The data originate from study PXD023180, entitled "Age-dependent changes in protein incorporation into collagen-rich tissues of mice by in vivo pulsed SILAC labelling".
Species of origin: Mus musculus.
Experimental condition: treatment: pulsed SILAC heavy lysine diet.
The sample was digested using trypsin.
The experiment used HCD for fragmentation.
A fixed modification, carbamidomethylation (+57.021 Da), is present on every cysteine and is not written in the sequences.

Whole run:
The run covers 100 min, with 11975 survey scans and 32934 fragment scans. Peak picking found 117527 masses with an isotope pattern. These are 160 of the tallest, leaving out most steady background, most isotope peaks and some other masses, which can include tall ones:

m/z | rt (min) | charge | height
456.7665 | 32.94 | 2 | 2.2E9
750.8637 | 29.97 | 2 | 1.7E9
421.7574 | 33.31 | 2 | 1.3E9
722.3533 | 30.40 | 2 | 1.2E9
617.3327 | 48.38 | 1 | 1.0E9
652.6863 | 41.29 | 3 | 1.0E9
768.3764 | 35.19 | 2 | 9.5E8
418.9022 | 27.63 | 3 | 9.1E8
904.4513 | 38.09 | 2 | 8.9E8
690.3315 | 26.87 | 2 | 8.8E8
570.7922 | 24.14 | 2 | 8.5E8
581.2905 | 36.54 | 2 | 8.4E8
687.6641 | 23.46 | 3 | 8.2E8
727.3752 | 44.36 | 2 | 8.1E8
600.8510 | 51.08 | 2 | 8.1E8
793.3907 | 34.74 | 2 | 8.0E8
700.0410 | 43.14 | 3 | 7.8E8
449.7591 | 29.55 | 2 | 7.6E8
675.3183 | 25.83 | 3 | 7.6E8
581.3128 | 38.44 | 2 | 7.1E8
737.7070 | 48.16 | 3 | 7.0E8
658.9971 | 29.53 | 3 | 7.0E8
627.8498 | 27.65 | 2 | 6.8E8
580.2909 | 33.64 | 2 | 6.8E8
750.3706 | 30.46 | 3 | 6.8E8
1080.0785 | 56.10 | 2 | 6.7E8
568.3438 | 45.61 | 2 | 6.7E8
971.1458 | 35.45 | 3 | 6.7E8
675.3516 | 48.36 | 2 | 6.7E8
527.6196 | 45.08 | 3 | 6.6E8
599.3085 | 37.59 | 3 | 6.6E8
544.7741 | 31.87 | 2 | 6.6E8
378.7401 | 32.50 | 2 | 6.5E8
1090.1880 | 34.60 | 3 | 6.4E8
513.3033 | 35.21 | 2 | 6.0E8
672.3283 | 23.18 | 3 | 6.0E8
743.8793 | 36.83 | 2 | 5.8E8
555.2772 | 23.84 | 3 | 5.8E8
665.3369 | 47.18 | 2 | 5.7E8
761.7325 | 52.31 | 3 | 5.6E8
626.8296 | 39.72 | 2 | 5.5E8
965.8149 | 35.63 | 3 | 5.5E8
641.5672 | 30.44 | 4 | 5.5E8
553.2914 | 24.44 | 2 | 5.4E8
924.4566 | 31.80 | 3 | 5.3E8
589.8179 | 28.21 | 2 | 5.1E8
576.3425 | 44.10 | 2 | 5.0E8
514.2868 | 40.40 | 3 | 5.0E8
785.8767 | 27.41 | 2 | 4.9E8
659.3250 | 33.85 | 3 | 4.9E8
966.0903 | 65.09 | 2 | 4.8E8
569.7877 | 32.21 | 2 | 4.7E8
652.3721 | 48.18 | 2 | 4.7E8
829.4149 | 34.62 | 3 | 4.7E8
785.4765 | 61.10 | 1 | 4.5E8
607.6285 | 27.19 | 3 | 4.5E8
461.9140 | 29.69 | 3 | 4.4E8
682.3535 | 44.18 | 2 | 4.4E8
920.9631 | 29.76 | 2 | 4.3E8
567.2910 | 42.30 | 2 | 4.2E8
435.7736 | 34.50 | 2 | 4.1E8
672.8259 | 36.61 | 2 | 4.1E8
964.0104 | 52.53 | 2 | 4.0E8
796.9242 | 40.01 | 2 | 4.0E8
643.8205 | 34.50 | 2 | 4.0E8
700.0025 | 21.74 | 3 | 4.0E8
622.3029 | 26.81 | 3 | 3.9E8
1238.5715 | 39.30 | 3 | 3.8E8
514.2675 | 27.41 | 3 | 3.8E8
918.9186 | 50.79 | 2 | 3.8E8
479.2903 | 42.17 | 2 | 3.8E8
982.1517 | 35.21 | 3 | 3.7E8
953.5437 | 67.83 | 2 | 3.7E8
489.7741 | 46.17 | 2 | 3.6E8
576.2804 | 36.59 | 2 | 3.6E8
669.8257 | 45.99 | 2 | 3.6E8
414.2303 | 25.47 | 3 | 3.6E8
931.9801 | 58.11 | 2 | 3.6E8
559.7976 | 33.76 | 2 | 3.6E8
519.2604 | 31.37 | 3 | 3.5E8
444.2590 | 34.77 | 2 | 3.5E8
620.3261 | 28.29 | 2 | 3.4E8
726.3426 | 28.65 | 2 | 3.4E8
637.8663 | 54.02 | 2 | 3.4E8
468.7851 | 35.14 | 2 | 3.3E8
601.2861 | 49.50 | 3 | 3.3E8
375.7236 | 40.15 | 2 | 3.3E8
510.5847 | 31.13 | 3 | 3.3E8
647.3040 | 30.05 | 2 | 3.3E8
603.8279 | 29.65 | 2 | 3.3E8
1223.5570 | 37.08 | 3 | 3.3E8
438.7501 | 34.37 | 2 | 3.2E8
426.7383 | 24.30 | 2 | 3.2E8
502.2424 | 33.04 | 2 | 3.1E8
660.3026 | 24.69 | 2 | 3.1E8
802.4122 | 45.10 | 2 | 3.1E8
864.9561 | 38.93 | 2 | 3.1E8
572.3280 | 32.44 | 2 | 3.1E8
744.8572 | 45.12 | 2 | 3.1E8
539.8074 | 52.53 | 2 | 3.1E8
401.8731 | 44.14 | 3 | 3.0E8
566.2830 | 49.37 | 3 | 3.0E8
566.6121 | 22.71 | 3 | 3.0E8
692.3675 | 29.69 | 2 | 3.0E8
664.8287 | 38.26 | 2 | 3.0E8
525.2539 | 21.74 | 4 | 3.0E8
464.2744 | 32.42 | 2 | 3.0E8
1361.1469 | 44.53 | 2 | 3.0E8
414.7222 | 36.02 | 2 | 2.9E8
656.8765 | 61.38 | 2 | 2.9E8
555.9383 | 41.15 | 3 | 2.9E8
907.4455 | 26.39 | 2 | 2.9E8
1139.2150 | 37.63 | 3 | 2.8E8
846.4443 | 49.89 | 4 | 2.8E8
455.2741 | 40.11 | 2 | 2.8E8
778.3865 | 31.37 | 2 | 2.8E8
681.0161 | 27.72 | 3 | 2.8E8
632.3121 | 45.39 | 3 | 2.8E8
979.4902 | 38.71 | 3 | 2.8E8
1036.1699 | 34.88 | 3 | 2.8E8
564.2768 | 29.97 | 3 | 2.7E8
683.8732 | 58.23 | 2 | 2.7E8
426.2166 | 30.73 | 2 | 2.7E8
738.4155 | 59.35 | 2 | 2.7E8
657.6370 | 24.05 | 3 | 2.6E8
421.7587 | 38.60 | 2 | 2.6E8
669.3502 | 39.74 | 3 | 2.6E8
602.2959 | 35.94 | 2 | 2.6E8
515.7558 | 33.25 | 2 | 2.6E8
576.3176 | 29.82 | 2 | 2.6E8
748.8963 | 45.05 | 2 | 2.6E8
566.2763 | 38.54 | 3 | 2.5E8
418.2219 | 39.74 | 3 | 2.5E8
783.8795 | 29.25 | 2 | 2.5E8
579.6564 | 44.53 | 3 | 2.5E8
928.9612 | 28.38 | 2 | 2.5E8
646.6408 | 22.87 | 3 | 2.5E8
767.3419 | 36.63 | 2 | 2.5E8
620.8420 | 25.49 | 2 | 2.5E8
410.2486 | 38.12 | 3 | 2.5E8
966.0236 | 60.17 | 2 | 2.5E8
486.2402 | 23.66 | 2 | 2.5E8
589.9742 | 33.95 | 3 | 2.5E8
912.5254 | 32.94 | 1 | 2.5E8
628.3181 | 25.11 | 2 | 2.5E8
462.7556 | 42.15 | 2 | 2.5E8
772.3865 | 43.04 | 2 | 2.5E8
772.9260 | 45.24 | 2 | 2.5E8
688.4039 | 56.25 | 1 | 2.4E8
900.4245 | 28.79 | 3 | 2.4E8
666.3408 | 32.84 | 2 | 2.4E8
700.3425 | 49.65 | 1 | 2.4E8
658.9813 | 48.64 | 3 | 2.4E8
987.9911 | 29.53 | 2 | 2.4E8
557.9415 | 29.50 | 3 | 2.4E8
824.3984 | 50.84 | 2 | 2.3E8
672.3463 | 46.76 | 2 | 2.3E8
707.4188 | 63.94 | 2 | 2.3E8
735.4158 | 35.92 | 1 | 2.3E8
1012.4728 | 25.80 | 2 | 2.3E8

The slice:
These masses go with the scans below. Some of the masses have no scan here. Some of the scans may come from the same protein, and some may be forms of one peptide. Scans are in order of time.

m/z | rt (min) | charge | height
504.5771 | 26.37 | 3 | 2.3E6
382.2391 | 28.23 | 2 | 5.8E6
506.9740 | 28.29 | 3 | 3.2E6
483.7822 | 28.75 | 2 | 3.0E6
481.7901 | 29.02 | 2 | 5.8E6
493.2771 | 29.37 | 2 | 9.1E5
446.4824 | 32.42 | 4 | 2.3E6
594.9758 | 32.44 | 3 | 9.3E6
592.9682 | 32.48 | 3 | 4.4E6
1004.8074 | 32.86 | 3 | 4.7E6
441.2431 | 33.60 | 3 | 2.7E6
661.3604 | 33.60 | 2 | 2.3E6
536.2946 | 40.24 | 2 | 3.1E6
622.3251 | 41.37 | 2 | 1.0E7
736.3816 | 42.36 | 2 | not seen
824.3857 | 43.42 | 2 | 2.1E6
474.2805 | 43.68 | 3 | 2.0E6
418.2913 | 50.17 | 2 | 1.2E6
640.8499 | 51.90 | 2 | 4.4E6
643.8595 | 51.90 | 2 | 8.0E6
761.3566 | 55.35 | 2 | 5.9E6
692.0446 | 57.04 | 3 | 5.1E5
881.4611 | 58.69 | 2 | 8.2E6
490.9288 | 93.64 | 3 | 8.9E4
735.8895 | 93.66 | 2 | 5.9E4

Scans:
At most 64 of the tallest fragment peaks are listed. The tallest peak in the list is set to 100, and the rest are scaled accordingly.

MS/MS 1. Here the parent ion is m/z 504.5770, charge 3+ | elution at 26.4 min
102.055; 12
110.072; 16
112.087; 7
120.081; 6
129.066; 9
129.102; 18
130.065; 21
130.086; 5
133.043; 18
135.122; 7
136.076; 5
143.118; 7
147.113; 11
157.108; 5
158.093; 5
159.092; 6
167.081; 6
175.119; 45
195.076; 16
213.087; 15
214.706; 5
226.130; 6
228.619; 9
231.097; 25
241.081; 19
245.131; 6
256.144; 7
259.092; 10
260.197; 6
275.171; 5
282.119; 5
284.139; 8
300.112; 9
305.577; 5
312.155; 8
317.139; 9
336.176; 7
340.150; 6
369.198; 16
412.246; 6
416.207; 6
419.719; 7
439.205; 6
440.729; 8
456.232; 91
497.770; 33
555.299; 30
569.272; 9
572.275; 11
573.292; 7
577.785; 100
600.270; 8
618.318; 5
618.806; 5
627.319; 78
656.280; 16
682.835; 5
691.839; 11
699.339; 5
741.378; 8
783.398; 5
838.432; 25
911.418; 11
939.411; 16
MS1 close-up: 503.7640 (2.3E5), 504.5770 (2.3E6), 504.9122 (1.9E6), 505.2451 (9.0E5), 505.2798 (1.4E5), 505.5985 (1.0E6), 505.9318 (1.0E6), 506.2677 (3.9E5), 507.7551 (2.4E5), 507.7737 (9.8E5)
Assigned peaks: 577.785 [y9 2+], 456.232 [y4], 627.319 [y10 2+], 175.119 [y1], 497.770 [y8 2+], 555.299 [y5], 231.097 [a2], 838.432 [y7], 241.081 [b2-H2O], 133.043 [imm. C(cam)], 939.411 [b7-H2O], 656.280 [b5-H2O], 110.072 [imm. H], 369.198 [y3], 102.055 [a1], 691.839 [y11 2+], 259.092 [b2], 569.272 [y9-NH3 2+], 317.139 [internal CR], 228.619 [y4 2+], 284.139 [internal PW], 741.378 [y6], 600.270 [internal CRPW], 112.087 [imm. R-NH3], 419.719 [y7 2+], 256.144 [internal PW-CO], 439.205 [y4-NH3], 416.207 [internal VCR], 159.092 [imm. W], 340.150 [b3-H2O], 157.108 [y1-H2O], 282.119 [internal SGH], 158.093 [y1-NH3], 682.835 [y11-H2O 2+], 618.806 [y10-NH3 2+], 618.318 [y10-H2O 2+]
Top hit: EEVCRPWVSGHR
How sure: confident, 99%
Not ruled out: none found
Source protein: Coagulation factor XIII A chain (F13a1, Q8BH61)

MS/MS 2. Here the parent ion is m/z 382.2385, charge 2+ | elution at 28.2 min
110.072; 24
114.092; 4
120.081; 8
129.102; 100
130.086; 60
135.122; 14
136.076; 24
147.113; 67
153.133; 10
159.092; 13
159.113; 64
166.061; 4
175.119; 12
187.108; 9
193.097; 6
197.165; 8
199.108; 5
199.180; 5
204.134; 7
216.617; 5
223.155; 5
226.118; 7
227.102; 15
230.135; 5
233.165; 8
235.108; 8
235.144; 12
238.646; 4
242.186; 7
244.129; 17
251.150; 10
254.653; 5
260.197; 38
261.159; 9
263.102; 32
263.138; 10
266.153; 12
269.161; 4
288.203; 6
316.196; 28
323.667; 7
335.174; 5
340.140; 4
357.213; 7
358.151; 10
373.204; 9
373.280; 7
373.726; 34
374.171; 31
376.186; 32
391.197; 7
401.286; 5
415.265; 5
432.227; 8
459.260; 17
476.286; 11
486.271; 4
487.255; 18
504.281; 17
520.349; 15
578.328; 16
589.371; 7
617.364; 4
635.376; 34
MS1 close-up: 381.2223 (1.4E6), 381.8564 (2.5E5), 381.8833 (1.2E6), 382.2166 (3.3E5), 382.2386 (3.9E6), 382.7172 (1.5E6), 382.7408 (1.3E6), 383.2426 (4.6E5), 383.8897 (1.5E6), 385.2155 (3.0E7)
Assigned peaks: 129.102 [y1-H2O], 147.113 [y1], 159.113 [a2], 130.086 [y1-NH3], 260.197 [y2], 373.726 [precursor-NH3 2+], 244.129 [b3], 504.281 [b5], 520.349 [y4], 476.286 [a5], 187.108 [b2], 120.081 [imm. F], 589.371 [a6], 242.186 [y2-H2O], 226.118 [b3-H2O], 357.213 [b4], 486.271 [b5-H2O], 617.364 [b6]
Top hit: SVGLFIK
How sure: likely, 65%
Not ruled out: none found
Source protein: C1GALT1-specific chaperone 1 (C1galt1c1, Q9JMG2), if the peptide is right

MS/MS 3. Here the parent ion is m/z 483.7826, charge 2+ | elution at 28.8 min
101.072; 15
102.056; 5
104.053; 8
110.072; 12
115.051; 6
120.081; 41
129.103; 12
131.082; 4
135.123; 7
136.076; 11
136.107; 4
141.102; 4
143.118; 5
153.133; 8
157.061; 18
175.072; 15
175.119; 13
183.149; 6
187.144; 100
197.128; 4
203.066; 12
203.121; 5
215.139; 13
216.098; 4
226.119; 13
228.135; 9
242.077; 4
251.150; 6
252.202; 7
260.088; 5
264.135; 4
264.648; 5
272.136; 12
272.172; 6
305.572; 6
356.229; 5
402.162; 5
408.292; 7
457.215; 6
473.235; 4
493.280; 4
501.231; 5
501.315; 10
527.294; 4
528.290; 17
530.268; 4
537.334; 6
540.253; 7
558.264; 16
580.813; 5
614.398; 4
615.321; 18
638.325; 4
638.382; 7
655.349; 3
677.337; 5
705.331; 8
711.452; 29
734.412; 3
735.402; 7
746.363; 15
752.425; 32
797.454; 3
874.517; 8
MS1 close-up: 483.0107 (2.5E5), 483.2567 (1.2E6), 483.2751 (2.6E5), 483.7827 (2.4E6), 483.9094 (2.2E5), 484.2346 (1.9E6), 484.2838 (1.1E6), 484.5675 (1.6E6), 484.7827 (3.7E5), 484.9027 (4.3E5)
Assigned peaks: 187.144 [a2], 752.425 [y7], 215.139 [b2], 153.133 [y1], 408.292 [y4], 735.402 [y7-NH3], 252.202 [y2], 135.123 [y1-H2O], 638.382 [y6], 537.334 [y5], 102.056 [imm. E], 402.162 [internal NTEG], 136.107 [y1-NH3], 197.128 [b2-H2O], 734.412 [y7-H2O]
Top hit: TLNTEGVVK[+6.0201]
How sure: confident, 99%
Not ruled out: none found
Source protein: Coagulation factor XIII A chain (F13a1, Q8BH61)

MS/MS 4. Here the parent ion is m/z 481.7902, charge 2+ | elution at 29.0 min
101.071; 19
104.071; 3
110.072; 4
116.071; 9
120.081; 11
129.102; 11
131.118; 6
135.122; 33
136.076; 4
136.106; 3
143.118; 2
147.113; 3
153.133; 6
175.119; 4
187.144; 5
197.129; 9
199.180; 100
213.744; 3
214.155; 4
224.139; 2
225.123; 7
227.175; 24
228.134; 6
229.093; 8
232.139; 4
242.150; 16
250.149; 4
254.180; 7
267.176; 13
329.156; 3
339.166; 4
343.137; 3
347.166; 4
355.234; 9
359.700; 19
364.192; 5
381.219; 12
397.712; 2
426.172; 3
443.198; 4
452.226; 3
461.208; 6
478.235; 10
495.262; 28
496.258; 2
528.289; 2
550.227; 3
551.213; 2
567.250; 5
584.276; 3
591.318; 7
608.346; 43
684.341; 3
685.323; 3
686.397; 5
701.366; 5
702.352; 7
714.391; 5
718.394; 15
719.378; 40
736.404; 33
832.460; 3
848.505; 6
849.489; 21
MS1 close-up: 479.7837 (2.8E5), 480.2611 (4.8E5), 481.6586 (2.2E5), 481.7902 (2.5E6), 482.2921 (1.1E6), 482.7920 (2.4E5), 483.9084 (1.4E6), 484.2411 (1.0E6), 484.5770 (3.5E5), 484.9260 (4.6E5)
Assigned peaks: 199.180 [a2], 608.346 [y6], 719.378 [y7-NH3], 736.404 [y7], 135.122 [y1-H2O], 227.175 [b2], 849.489 [y8], 101.071 [imm. Q], 242.150 [internal IQ], 267.176 [y3], 355.234 [b3], 229.093 [internal NN], 591.318 [y6-NH3], 153.133 [y1], 228.134 [internal NL], 214.155 [internal IQ-CO], 250.149 [y3-NH3], 136.106 [y1-NH3], 832.460 [y8-NH3]
Top hit: LIQNNLGGK[+6.0201]
How sure: probable, 90%
Not ruled out: LIQNLNGGK[+6.0201] - unlikely, 5%
Two adjacent residues could be the other way round.
Source protein: Zinc finger MYM-type protein 4 (Zmym4, A2A791)

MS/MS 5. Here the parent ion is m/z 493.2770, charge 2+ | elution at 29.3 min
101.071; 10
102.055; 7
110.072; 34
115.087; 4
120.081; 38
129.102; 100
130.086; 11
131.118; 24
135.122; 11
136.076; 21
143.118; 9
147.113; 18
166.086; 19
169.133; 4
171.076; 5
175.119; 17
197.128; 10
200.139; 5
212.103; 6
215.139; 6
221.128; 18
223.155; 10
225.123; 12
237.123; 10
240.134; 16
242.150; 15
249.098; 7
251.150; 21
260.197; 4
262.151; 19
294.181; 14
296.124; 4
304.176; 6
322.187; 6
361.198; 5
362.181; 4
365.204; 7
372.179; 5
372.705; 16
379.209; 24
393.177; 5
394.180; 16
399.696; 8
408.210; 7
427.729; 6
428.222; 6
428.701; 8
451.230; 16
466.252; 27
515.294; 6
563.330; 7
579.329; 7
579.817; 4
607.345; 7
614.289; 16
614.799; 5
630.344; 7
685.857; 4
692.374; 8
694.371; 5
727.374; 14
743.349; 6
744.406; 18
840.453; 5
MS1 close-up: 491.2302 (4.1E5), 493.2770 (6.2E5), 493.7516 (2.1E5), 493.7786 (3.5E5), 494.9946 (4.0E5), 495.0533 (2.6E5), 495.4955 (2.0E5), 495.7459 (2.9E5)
Assigned peaks: 129.102 [y1-H2O], 120.081 [imm. F], 110.072 [imm. H], 379.209 [b3], 147.113 [y1], 294.181 [y2], 130.086 [y1-NH3], 101.071 [imm. Q], 692.374 [b6], 249.098 [b2-NH3], 563.330 [b5], 607.345 [y5], 102.055 [imm. E], 304.176 [y5 2+], 361.198 [b3-H2O], 362.181 [b3-NH3]
Top hit: HQIIAEFK
How sure: unlikely, 35%
Not ruled out: none found
Source protein: Intraflagellar transport protein 81 homolog (Ift81, O35594), if the peptide is right

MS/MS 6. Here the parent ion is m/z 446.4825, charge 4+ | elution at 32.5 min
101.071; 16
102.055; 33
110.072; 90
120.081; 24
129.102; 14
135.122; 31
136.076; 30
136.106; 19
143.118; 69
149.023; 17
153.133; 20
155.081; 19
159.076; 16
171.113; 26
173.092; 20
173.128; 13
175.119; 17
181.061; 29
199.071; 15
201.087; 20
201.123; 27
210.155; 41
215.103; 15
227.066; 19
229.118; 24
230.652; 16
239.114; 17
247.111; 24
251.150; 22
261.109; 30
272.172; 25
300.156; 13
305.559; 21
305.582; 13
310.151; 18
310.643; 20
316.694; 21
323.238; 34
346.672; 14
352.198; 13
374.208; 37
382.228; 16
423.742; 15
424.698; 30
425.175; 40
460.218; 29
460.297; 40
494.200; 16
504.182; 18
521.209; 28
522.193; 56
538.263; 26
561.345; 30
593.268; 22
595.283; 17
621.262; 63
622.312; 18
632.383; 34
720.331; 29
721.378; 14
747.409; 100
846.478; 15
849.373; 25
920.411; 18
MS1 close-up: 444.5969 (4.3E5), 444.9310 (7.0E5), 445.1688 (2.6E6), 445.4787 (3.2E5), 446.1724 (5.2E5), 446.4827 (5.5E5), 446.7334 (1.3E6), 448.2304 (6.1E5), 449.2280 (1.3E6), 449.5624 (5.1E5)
Assigned peaks: 747.409 [y7], 110.072 [imm. H], 143.118 [internal AV-CO], 621.262 [b6-NH3], 522.193 [b5-NH3], 210.155 [y2], 425.175 [internal DATH], 460.297 [y4], 374.208 [y7 2+], 632.383 [y6], 323.238 [y3], 102.055 [imm. E], 135.122 [y1-H2O], 261.109 [b5-H2O 2+], 424.698 [b8-H2O 2+], 561.345 [y5], 720.331 [b7-NH3], 460.218 [b9-H2O 2+], 521.209 [b5-H2O], 201.123 [internal VE-CO], 171.113 [internal AV], 849.373 [b8-NH3], 272.172 [y5-H2O 2+], 229.118 [internal VE], 251.150 [internal HI], 316.694 [y6 2+], 201.087 [internal EA], 173.092 [internal AT], 310.643 [b6-H2O 2+], 153.133 [y1], 136.106 [y1-NH3], 227.066 [b2-NH3], 155.081 [internal AT-H2O], 920.411 [b9-NH3], 310.151 [internal ATH], 239.114 [internal TH], 101.071 [a1], 230.652 [y4 2+], 159.076 [internal GT], 846.478 [y8], 215.103 [internal VD], 423.742 [y8 2+], 352.198 [internal THI], 300.156 [internal VEA]
Top hit: QDGTHVVEAVDATHIGK[+6.0201]
How sure: confident, 99%
Not ruled out: none found
Source protein: Coagulation factor XIII A chain (F13a1, Q8BH61)

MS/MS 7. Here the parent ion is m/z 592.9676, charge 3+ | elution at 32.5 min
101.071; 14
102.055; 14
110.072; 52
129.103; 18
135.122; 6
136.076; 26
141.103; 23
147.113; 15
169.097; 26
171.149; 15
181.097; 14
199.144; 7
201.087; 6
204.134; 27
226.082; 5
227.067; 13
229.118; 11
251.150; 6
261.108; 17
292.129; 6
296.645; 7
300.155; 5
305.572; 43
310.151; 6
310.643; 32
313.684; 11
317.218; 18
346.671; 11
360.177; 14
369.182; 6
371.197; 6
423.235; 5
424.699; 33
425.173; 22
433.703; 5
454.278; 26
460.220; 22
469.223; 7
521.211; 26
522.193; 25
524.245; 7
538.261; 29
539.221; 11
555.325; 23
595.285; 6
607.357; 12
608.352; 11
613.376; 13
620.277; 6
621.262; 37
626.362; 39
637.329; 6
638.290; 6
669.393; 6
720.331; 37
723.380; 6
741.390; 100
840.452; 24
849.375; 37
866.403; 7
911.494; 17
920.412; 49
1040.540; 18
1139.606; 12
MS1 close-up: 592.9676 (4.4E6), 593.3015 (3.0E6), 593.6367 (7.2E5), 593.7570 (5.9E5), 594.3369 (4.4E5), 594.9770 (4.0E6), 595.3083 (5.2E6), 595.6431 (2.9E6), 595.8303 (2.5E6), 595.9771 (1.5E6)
Relative to scan 6, this peptide measures about 6.02 Da lighter. Moved by the same mass: scan 6's y1 to 147.113, y2 to 204.134, y3 to 317.218, y4 to 454.278, y5 to 555.325.
Assigned peaks: 741.390 [y7], 110.072 [imm. H], 920.412 [b9-NH3], 626.362 [y6], 621.262 [b6-NH3], 720.331 [b7-NH3], 849.375 [b8-NH3], 424.699 [b8-H2O 2+], 310.643 [b6-H2O 2+], 204.134 [y2], 454.278 [y4], 521.211 [b5-H2O], 522.193 [b5-NH3], 840.452 [y8], 555.325 [y5], 460.220 [b9-H2O 2+], 317.218 [y3], 129.103 [y1-H2O], 1040.540 [y10], 261.108 [b5-H2O 2+], 911.494 [y9], 171.149 [internal VV-CO], 147.113 [y1], 101.071 [a1], 360.177 [b7-H2O 2+], 102.055 [imm. E], 227.067 [b2-NH3], 1139.606 [y11], 313.684 [y6 2+], 229.118 [internal VE], 539.221 [b5], 608.352 [y6-H2O], 199.144 [internal VV], 866.403 [b8], 469.223 [b9 2+], 723.380 [y7-H2O], 371.197 [y7 2+], 620.277 [b6-H2O], 310.151 [internal ATH], 201.087 [internal EA], 638.290 [b6], 369.182 [b7 2+], 251.150 [internal HI], 300.155 [internal VEA], 226.082 [b2-H2O], 433.703 [b8 2+], 423.235 [internal ATHI]
Top hit: QDGTHVVEAVDATHIGK
How sure: confident, 99%
Not ruled out: none found
Source protein: Coagulation factor XIII A chain (F13a1, Q8BH61)

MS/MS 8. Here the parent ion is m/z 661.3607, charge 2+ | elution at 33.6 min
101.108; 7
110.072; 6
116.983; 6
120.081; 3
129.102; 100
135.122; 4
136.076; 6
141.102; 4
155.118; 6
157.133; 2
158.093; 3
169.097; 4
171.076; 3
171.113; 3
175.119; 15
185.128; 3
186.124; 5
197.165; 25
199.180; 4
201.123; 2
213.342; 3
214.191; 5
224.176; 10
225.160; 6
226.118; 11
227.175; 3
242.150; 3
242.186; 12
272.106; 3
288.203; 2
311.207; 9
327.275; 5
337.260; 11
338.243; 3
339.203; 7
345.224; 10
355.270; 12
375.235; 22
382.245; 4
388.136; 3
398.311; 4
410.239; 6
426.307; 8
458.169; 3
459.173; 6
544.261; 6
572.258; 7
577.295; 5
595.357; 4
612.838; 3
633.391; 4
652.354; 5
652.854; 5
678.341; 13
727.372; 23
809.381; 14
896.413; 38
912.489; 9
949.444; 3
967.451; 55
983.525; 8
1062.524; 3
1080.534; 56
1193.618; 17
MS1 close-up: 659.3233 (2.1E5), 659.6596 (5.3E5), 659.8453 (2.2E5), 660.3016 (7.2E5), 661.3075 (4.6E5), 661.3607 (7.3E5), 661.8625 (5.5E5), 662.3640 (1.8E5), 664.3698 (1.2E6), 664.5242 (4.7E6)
Assigned peaks: 1080.534 [y10], 967.451 [y9], 896.413 [y8], 375.235 [y3], 1193.618 [y11], 175.119 [y1], 809.381 [y7], 678.341 [y6], 242.186 [b2], 355.270 [b3], 337.260 [b3-H2O], 224.176 [b2-H2O], 426.307 [b4], 101.108 [a1], 225.160 [b2-NH3], 214.191 [a2], 327.275 [a3], 652.854 [precursor-H2O 2+ M+1], 577.295 [y5], 652.354 [precursor-H2O 2+], 398.311 [a4], 199.180 [internal LI-CO], 949.444 [y9-H2O], 227.175 [internal LI], 185.128 [internal IA], 1062.524 [y10-H2O], 338.243 [b3-NH3], 158.093 [y1-NH3], 288.203 [y2], 201.123 [internal SL], 157.133 [internal IA-CO]
Top hit: KLIASMTSDSLR
How sure: confident, 99%
Not ruled out: none found
Source protein: Coagulation factor XIII A chain (F13a1, Q8BH61)

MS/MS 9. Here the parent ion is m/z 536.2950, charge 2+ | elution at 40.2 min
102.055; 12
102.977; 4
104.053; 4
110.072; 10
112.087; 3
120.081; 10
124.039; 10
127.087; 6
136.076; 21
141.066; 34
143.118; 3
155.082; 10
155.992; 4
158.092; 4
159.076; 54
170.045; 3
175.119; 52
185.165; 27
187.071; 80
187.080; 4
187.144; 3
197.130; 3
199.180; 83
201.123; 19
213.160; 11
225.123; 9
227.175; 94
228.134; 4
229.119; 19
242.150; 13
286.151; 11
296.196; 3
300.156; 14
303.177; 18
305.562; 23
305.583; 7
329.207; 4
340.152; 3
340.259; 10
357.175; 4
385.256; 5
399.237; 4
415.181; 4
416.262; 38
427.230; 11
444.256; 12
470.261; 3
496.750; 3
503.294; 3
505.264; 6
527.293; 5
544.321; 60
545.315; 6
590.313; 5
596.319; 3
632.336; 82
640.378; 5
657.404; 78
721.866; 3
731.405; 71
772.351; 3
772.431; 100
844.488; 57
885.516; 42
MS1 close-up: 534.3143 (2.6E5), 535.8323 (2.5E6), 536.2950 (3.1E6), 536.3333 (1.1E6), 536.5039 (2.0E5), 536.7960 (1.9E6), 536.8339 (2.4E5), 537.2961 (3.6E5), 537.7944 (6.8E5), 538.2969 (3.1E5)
Assigned peaks: 772.431 [y6], 187.071 [b2], 657.404 [y5], 544.321 [y4], 159.076 [a2], 175.119 [y1], 885.516 [y7], 416.262 [y3], 201.123 [internal LD-CO], 229.119 [internal LD], 303.177 [y2], 300.156 [b3], 242.150 [internal LQ], 102.055 [imm. E], 286.151 [y2-NH3], 527.293 [precursor-H2O 2+], 640.378 [y5-NH3], 158.092 [y1-NH3], 357.175 [internal DLQ], 329.207 [y5 2+], 415.181 [b4], 399.237 [y3-NH3], 470.261 [internal LDLQ], 112.087 [imm. R-NH3]
Top hit: GELDLQIQR
How sure: confident, 99%
Not ruled out: none found
Source protein: Coagulation factor XIII A chain (F13a1, Q8BH61)

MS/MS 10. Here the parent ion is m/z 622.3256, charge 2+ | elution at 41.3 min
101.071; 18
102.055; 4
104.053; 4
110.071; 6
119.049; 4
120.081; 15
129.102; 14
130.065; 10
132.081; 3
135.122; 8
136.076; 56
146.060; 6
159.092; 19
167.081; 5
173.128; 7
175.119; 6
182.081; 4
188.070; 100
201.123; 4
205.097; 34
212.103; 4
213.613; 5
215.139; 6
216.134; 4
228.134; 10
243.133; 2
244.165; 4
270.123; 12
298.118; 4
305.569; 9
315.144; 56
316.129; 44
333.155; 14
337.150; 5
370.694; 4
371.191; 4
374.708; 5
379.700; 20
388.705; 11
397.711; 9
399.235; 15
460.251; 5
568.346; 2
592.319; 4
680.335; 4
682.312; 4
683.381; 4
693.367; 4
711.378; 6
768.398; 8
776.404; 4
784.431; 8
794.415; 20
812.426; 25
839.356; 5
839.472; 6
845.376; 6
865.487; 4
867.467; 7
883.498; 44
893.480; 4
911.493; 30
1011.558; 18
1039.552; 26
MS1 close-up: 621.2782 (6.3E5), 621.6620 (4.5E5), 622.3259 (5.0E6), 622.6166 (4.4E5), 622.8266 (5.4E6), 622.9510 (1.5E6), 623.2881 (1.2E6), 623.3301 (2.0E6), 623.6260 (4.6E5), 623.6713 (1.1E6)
Assigned peaks: 315.144 [y2-H2O], 883.498 [a8], 316.129 [y2-NH3], 205.097 [y1], 911.493 [b8], 1039.552 [b9], 812.426 [b7], 794.415 [b7-H2O], 159.092 [imm. W], 1011.558 [a9], 101.071 [imm. Q], 399.235 [b3], 333.155 [y2], 397.711 [b7-H2O 2+], 784.431 [a7], 215.139 [a2], 711.378 [b6], 893.480 [b8-H2O], 592.319 [b5-H2O], 683.381 [a6], 102.055 [a1], 693.367 [b6-H2O], 243.133 [b2]
Top hit: EIRPNTTVQW
How sure: confident, 99%
Not ruled out: none found
Source protein: Coagulation factor XIII A chain (F13a1, Q8BH61)

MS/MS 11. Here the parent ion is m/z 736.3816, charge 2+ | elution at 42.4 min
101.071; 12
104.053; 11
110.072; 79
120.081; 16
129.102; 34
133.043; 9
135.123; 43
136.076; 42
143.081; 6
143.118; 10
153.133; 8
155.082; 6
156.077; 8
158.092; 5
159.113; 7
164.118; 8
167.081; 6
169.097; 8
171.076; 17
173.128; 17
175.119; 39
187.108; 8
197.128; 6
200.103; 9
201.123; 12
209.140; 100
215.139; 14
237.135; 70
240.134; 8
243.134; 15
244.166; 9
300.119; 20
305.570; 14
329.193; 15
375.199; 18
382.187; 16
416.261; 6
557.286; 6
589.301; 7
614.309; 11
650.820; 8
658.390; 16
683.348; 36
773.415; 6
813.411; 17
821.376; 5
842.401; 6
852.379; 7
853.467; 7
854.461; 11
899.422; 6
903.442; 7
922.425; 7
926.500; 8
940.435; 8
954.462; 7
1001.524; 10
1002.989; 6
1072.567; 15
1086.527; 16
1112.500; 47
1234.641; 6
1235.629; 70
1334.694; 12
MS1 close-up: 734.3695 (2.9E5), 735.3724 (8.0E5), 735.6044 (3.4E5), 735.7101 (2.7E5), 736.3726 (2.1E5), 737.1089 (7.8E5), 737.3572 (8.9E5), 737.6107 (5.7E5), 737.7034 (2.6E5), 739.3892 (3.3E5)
Assigned peaks: 209.140 [a2], 110.072 [imm. H], 237.135 [b2], 1235.629 [y10], 136.076 [imm. Y], 175.119 [y1], 382.187 [b3-H2O], 658.390 [y5], 1072.567 [y9], 243.134 [internal EL], 215.139 [internal EL-CO], 101.071 [imm. Q], 1334.694 [y11], 416.261 [y3], 773.415 [y6], 158.092 [y1-NH3]
Top hit: HVYGELDLQ[+0.9840]IQR
How sure: probable, 85%
Not ruled out: HVYGELDLQIQ[+0.9840]R - unlikely, 10%
Localization is not certain.
Source protein: Coagulation factor XIII A chain (F13a1, Q8BH61)

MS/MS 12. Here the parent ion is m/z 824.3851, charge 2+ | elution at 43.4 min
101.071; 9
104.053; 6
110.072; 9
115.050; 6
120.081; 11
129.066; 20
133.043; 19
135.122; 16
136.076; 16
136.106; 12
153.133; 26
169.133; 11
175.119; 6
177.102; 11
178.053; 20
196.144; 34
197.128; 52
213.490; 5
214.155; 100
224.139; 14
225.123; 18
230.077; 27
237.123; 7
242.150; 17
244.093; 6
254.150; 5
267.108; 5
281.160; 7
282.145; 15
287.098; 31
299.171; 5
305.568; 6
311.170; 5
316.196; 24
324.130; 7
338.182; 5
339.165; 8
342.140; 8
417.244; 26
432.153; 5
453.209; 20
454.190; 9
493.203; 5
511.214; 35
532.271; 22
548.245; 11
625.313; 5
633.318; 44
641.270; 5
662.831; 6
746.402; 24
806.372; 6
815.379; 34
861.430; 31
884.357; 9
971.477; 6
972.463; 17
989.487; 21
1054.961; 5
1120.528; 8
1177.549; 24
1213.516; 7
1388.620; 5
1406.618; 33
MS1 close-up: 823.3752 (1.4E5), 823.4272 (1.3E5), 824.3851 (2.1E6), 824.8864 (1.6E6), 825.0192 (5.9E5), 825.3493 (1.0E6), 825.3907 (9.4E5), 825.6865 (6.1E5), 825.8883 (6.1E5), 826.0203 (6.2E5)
Assigned peaks: 214.155 [a2], 633.318 [y5], 511.214 [b6-NH3], 815.379 [precursor-H2O 2+], 1406.618 [y13], 861.430 [y7], 287.098 [internal GGDG], 230.077 [internal GGD], 417.244 [y3], 153.133 [y1], 746.402 [y6], 1177.549 [y10], 316.196 [y2], 532.271 [y4], 989.487 [y8], 453.209 [b5-H2O], 225.123 [b2-NH3], 972.463 [y8-NH3], 242.150 [b2], 136.076 [imm. Y], 135.122 [y1-H2O], 282.145 [b3-NH3], 224.139 [b2-H2O], 136.106 [y1-NH3], 101.071 [a1], 884.357 [b9-H2O], 454.190 [b5-NH3], 339.165 [b4-NH3], 1120.528 [y9], 1213.516 [b12-H2O], 281.160 [b3-H2O], 971.477 [y8-H2O], 115.050 [internal GG], 244.093 [internal QD], 104.053 [imm. M], 299.171 [b3], 338.182 [b4-H2O], 1388.620 [y13-H2O], 432.153 [internal DGMQ], 641.270 [b7-H2O]
Top hit: QIGGDGMQDITDTYK[+6.0201]
How sure: confident, 99%
Not ruled out: none found
Source protein: Coagulation factor XIII A chain (F13a1, Q8BH61)

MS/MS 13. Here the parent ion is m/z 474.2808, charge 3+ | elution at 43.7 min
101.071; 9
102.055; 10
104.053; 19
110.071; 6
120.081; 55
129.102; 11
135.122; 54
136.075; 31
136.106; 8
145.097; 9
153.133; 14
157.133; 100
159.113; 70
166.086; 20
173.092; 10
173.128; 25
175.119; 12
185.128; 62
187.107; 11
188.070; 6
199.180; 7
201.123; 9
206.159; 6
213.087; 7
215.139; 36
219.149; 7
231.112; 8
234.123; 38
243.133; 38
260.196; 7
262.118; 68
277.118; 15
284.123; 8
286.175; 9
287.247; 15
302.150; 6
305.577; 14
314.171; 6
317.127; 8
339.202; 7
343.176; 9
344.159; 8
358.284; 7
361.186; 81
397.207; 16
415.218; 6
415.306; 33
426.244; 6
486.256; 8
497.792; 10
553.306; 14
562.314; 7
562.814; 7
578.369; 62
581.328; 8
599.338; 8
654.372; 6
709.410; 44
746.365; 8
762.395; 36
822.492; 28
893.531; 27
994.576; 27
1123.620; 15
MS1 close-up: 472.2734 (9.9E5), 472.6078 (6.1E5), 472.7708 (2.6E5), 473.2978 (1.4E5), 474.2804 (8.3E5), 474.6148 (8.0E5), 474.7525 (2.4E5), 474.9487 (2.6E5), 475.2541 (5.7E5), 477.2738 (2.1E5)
Assigned peaks: 157.133 [a2], 185.128 [b2], 578.369 [y5], 135.122 [y1-H2O], 709.410 [y6], 243.133 [internal LE], 215.139 [internal LE-CO], 415.306 [y4], 136.075 [imm. Y], 822.492 [y7], 994.576 [y9], 893.531 [y8], 104.053 [imm. M], 287.247 [y2], 1123.620 [y10], 553.306 [y10-H2O 2+], 153.133 [y1], 497.792 [y9 2+], 173.092 [internal TA], 102.055 [imm. E], 145.097 [internal TA-CO], 286.175 [internal TAL], 136.106 [y1-NH3], 599.338 [b6], 581.328 [b6-H2O], 562.814 [y10 2+ M+1], 562.314 [y10 2+], 358.284 [y3], 654.372 [y12 2+], 314.171 [internal ALE], 426.244 [internal YGAK[+6.0201]], 206.159 [internal AK[+6.0201]], 415.218 [internal ALET]
Top hit: LALETALMYGAK[+6.0201]K[+6.0201]
How sure: confident, 99%
Not ruled out: none found
Source protein: Coagulation factor XIII A chain (F13a1, Q8BH61)

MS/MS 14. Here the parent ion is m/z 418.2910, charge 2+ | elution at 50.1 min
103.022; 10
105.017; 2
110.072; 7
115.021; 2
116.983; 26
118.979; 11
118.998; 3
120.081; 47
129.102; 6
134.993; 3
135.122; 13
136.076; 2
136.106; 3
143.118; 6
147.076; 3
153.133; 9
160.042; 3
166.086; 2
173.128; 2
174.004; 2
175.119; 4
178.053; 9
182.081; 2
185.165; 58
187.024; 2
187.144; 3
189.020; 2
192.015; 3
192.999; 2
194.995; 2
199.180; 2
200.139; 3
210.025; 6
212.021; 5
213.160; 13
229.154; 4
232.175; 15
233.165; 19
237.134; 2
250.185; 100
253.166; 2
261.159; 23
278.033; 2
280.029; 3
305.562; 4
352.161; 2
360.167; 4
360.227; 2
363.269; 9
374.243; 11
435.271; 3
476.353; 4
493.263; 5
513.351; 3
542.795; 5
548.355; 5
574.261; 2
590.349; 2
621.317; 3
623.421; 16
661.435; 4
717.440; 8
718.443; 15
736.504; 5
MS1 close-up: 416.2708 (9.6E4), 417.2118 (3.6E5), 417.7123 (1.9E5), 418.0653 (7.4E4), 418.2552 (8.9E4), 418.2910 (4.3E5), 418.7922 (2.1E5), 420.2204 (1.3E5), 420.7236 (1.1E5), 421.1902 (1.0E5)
Assigned peaks: 250.185 [y2], 185.165 [a2], 120.081 [imm. F], 261.159 [internal LF], 233.165 [internal LF-CO], 623.421 [y5], 232.175 [y2-H2O], 213.160 [b2], 135.122 [y1-H2O], 374.243 [internal LFL], 363.269 [y3], 153.133 [y1], 736.504 [y6], 476.353 [y4], 136.106 [y1-NH3], 360.227 [b3]
Top hit: VLFLIPK[+6.0201]
How sure: confident, 99%
Not ruled out: none found
Source protein: Serine/threonine-protein kinase 24 (Stk24, Q99KH8) (or a close relative)

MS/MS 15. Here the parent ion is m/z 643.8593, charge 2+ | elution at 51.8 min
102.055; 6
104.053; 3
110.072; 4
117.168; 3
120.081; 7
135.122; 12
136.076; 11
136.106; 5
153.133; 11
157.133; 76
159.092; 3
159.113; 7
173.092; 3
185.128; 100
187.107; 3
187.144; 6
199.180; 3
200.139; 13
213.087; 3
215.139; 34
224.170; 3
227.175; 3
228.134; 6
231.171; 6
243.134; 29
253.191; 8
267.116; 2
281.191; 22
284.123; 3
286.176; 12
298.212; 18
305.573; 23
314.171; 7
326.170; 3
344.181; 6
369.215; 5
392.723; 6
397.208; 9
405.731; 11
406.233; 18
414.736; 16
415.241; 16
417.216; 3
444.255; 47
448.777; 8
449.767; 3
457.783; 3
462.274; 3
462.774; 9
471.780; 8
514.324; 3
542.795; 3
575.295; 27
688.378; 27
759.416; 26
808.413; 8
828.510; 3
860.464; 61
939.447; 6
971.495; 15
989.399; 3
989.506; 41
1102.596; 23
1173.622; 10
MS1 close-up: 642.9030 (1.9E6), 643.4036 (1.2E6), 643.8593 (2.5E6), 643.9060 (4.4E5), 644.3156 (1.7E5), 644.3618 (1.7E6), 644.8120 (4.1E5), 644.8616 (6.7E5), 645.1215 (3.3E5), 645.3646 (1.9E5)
Against scan 13, the neutral mass is about 134.12 Da lighter. Shared peaks include that scan's b2 and y1. Moved by the same mass: scan 13's y3 to 224.170 (y2 here), y4 to 281.191 (y3 here), y5 to 444.255 (y4 here), y6 to 575.295 (y5 here), y7 to 688.378 (y6 here).
Assigned peaks: 185.128 [b2], 157.133 [a2], 860.464 [y8], 444.255 [y4], 989.506 [y9], 215.139 [internal LE-CO], 243.134 [internal LE], 688.378 [y6], 575.295 [y5], 759.416 [y7], 1102.596 [y10], 281.191 [y3], 298.212 [b3], 971.495 [y9-H2O], 286.176 [internal TAL], 135.122 [y1-H2O], 153.133 [y1], 136.076 [imm. Y], 1173.622 [y11], 314.171 [internal ALE], 344.181 [internal LET], 102.055 [imm. E], 136.106 [y1-NH3], 173.092 [internal TA], 326.170 [internal LET-H2O], 224.170 [y2], 542.795 [y10-H2O 2+], 104.053 [imm. M], 417.216 [internal TALM]
Top hit: LALETALMYGAK[+6.0201]
How sure: confident, 99%
Not ruled out: none found
Source protein: Coagulation factor XIII A chain (F13a1, Q8BH61)

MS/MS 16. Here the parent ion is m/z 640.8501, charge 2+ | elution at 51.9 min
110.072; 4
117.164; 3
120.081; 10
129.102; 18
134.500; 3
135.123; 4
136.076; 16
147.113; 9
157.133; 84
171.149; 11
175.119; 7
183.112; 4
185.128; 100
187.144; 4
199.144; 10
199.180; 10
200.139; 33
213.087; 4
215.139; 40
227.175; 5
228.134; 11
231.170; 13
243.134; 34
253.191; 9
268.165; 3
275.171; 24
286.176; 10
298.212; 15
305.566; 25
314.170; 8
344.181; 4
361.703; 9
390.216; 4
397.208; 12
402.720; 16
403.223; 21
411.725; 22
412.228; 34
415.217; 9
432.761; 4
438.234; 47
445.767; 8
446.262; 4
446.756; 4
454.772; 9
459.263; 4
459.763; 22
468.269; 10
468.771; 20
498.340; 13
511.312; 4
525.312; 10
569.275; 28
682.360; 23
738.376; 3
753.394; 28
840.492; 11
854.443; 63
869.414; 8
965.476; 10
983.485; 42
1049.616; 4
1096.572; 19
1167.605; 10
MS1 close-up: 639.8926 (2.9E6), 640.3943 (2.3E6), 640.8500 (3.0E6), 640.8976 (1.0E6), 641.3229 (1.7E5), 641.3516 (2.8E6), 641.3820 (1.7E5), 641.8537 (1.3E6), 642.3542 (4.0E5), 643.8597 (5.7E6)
Relative to scan 15, the neutral mass is about 6.02 Da lighter. Shared peaks include that scan's b2 and b3. Moved by the same mass: that scan's y1 to 147.113, y3 to 275.171, y4 to 438.234, y5 to 569.275, y6 to 682.360.
Assigned peaks: 185.128 [b2], 157.133 [a2], 854.443 [y8], 438.234 [y4], 983.485 [y9], 215.139 [internal LE-CO], 243.134 [internal LE], 200.139 [y2-H2O], 569.275 [y5], 753.394 [y7], 275.171 [y3], 682.360 [y6], 1096.572 [y10], 129.102 [y1-H2O], 136.076 [imm. Y], 298.212 [b3], 965.476 [y9-H2O], 1167.605 [y11], 286.176 [internal TAL], 415.217 [internal ALET], 147.113 [y1], 314.170 [internal ALE], 344.181 [internal LET], 268.165 [internal TAL-H2O]
Top hit: LALETALMYGAK
How sure: confident, 99%
Not ruled out: none found
Source protein: Coagulation factor XIII A chain (F13a1, Q8BH61)

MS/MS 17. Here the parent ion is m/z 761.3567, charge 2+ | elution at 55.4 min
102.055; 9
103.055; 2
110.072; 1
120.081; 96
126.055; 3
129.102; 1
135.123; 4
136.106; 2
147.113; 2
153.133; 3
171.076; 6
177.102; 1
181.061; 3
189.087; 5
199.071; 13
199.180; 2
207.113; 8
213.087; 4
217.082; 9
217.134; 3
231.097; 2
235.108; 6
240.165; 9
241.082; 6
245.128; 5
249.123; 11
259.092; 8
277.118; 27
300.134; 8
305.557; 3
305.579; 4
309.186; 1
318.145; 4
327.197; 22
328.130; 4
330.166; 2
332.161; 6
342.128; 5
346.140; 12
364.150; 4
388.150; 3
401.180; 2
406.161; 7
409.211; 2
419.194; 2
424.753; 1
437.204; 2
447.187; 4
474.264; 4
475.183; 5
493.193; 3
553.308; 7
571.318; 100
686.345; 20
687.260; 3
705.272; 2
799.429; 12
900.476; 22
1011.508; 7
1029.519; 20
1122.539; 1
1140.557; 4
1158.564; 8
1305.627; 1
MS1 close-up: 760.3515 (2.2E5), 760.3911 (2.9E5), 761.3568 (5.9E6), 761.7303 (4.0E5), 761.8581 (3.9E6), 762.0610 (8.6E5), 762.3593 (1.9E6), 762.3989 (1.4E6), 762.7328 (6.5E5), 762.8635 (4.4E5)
Assigned peaks: 571.318 [y5], 120.081 [imm. F], 277.118 [internal FE], 900.476 [y8], 327.197 [y3], 1029.519 [y9], 686.345 [y6], 199.071 [b2-H2O], 799.429 [y7], 346.140 [b3-H2O], 249.123 [internal FE-CO], 240.165 [y2], 102.055 [a1], 217.082 [b2], 259.092 [internal EE], 1158.564 [y10], 207.113 [internal SF-CO], 406.161 [internal FEE], 1011.508 [y9-H2O], 553.308 [y5-H2O], 235.108 [internal SF], 332.161 [internal PFS], 241.082 [internal EE-H2O], 189.087 [a2], 475.183 [b4-H2O], 245.128 [internal PF], 447.187 [internal DPFS], 474.264 [y4], 1140.557 [y10-H2O], 364.150 [b3], 135.123 [y1-H2O], 213.087 [internal DP], 493.193 [b4], 153.133 [y1], 217.134 [internal PF-CO], 388.150 [internal FEE-H2O], 231.097 [internal ET], 705.272 [b6-H2O], 330.166 [internal TLD], 136.106 [y1-NH3], 419.194 [internal PFSS], 309.186 [y3-H2O], 1305.627 [y11]
Top hit: ESFEETLDPFSSK[+6.0201]
How sure: confident, 99%
Not ruled out: none found
Source protein: Coagulation factor XIII A chain (F13a1, Q8BH61)

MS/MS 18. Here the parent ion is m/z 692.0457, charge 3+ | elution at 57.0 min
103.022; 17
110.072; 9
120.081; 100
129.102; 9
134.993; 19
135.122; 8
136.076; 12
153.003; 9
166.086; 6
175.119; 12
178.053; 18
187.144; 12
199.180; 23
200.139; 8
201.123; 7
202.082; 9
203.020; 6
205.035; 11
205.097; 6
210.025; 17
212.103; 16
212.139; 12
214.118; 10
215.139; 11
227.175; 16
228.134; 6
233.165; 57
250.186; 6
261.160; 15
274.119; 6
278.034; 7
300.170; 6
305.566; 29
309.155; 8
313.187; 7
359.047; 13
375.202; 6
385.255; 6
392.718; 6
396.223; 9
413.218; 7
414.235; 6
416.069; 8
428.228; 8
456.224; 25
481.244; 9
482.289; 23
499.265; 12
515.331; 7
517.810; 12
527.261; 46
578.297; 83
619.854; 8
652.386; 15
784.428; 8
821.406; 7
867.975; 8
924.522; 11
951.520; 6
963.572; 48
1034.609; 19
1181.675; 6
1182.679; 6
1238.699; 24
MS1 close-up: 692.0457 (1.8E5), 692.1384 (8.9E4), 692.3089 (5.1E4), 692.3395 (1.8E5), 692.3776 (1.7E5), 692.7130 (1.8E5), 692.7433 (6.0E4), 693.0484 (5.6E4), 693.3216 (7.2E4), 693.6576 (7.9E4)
Assigned peaks: 120.081 [imm. F], 233.165 [a2], 963.572 [y8], 1238.699 [y11], 482.289 [y8 2+], 1034.609 [y9], 261.160 [b2], 652.386 [y5], 175.119 [y1], 517.810 [y9 2+], 202.082 [internal SGG], 110.072 [imm. H], 619.854 [y11 2+], 515.331 [y4], 1182.679 [y10 M+1], 1181.675 [y10], 375.202 [b3]
Top hit: FLNSGGFIGFAPTIHQIVR
How sure: confident, 99%
Not ruled out: none found
Source protein: Multifunctional procollagen lysine hydroxylase and glycosyltransferase LH3 (Plod3, Q9R0E1)

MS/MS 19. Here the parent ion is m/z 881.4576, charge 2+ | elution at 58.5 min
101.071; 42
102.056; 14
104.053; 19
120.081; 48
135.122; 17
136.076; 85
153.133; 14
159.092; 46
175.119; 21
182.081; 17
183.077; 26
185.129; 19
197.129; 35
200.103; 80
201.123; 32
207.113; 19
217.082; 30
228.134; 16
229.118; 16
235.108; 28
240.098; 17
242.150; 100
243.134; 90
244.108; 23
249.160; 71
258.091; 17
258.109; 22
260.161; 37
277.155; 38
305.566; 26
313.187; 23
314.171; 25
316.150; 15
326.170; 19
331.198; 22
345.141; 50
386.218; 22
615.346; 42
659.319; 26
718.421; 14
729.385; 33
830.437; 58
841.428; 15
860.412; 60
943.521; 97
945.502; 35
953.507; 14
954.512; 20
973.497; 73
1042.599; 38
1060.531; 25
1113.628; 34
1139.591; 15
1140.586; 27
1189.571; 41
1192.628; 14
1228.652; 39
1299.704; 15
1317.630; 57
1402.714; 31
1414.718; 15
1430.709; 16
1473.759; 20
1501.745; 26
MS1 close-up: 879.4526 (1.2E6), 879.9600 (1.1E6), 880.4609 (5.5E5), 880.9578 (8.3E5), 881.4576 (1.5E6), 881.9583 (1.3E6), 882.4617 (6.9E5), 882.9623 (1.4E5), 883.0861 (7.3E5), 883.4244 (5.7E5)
Assigned peaks: 943.521 [y8], 830.437 [y7], 120.081 [imm. F], 615.346 [y5], 1228.652 [y11], 1113.628 [y10], 729.385 [y6], 235.108 [b2], 258.109 [internal ADA], 175.119 [y1], 207.113 [a2], 1414.718 [y13], 316.150 [internal SLD], 102.056 [imm. E]
Top hit: FSLDADAVLTNPETLR
How sure: confident, 99%
Not ruled out: none found
Source protein: Multifunctional procollagen lysine hydroxylase and glycosyltransferase LH3 (Plod3, Q9R0E1)

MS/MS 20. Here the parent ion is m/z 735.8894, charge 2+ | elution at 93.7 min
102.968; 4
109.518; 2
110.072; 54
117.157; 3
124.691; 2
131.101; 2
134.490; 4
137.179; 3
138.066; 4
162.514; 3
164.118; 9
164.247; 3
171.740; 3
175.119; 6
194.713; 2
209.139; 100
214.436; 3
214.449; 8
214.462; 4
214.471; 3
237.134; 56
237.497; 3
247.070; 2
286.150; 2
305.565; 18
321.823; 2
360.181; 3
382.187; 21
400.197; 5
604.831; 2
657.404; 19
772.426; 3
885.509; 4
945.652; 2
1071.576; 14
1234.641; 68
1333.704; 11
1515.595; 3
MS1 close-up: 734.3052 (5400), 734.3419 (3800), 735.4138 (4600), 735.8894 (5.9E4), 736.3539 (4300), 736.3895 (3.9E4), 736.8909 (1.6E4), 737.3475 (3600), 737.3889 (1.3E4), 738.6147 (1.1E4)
Relative to scan 11, the neutral mass is about 0.98 Da lighter. Recurring here: that scan's b2 and y1. Shifted by that mass: scan 11's y5 to 657.404, y6 to 772.426, y9 to 1071.576, y10 to 1234.641, y11 to 1333.704.
Assigned peaks: 209.139 [a2], 1234.641 [y10], 237.134 [b2], 110.072 [imm. H], 382.187 [b3-H2O], 657.404 [y5], 1071.576 [y9], 1333.704 [y11], 175.119 [y1], 400.197 [b3], 885.509 [y7], 772.426 [y6], 286.150 [y2-NH3]
Top hit: HVYGELDLQIQR
How sure: confident, 99%
Not ruled out: none found
Source protein: Coagulation factor XIII A chain (F13a1, Q8BH61)

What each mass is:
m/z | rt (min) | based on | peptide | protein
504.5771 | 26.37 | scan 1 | EEVCRPWVSGHR | F13a1
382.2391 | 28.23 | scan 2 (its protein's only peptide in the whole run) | SVGLFIK (uncertain) | C1galt1c1, if the peptide is right (rests on one peptide)
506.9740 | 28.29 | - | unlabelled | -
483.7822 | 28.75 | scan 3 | TLNTEGVVK[+6.0201] | F13a1
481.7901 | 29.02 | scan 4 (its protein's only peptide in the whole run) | LIQNNLGGK[+6.0201] | Zmym4 (rests on one peptide)
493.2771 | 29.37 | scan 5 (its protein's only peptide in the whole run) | HQIIAEFK (only a guess) | Ift81, if the peptide is right (rests on one peptide)
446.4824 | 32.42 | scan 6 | QDGTHVVEAVDATHIGK[+6.0201] | F13a1
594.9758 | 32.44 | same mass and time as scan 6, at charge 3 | QDGTHVVEAVDATHIGK[+6.0201] | F13a1
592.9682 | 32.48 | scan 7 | QDGTHVVEAVDATHIGK | F13a1
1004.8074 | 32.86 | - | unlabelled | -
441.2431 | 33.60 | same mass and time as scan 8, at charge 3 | KLIASMTSDSLR | F13a1
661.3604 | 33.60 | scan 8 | KLIASMTSDSLR | F13a1
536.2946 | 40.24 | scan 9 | GELDLQIQR | F13a1
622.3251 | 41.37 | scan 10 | EIRPNTTVQW | F13a1
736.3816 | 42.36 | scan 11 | HVYGELDLQ[+0.9840]IQR (site uncertain) | F13a1
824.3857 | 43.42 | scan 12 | QIGGDGMQDITDTYK[+6.0201] | F13a1
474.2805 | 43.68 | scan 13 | LALETALMYGAK[+6.0201]K[+6.0201] | F13a1
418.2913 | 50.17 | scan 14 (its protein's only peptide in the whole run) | VLFLIPK[+6.0201] | Stk24 (or a close relative) (rests on one peptide)
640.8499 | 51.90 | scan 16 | LALETALMYGAK | F13a1
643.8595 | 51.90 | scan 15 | LALETALMYGAK[+6.0201] | F13a1
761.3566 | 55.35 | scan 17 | ESFEETLDPFSSK[+6.0201] | F13a1
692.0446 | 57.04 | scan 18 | FLNSGGFIGFAPTIHQIVR | Plod3
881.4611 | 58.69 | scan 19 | FSLDADAVLTNPETLR | Plod3
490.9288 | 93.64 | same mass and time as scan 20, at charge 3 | HVYGELDLQIQR | F13a1
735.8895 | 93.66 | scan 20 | HVYGELDLQIQR | F13a1

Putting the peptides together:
- Scans 1, 3, 6, 7, 8, 9, 10, 11, 12, 13, 15, 16, 17 and 20: 11 peptides of Coagulation factor XIII A chain (F13a1, Q8BH61). These scans cover residues 447-463, 469-483, 493-514, 572-584 and 683-728 of its 732 residues.
- Scans 18 and 19: 2 peptides of Multifunctional procollagen lysine hydroxylase and glycosyltransferase LH3 (Plod3, Q9R0E1). These scans cover residues 166-184 and 392-407 of its 741 residues.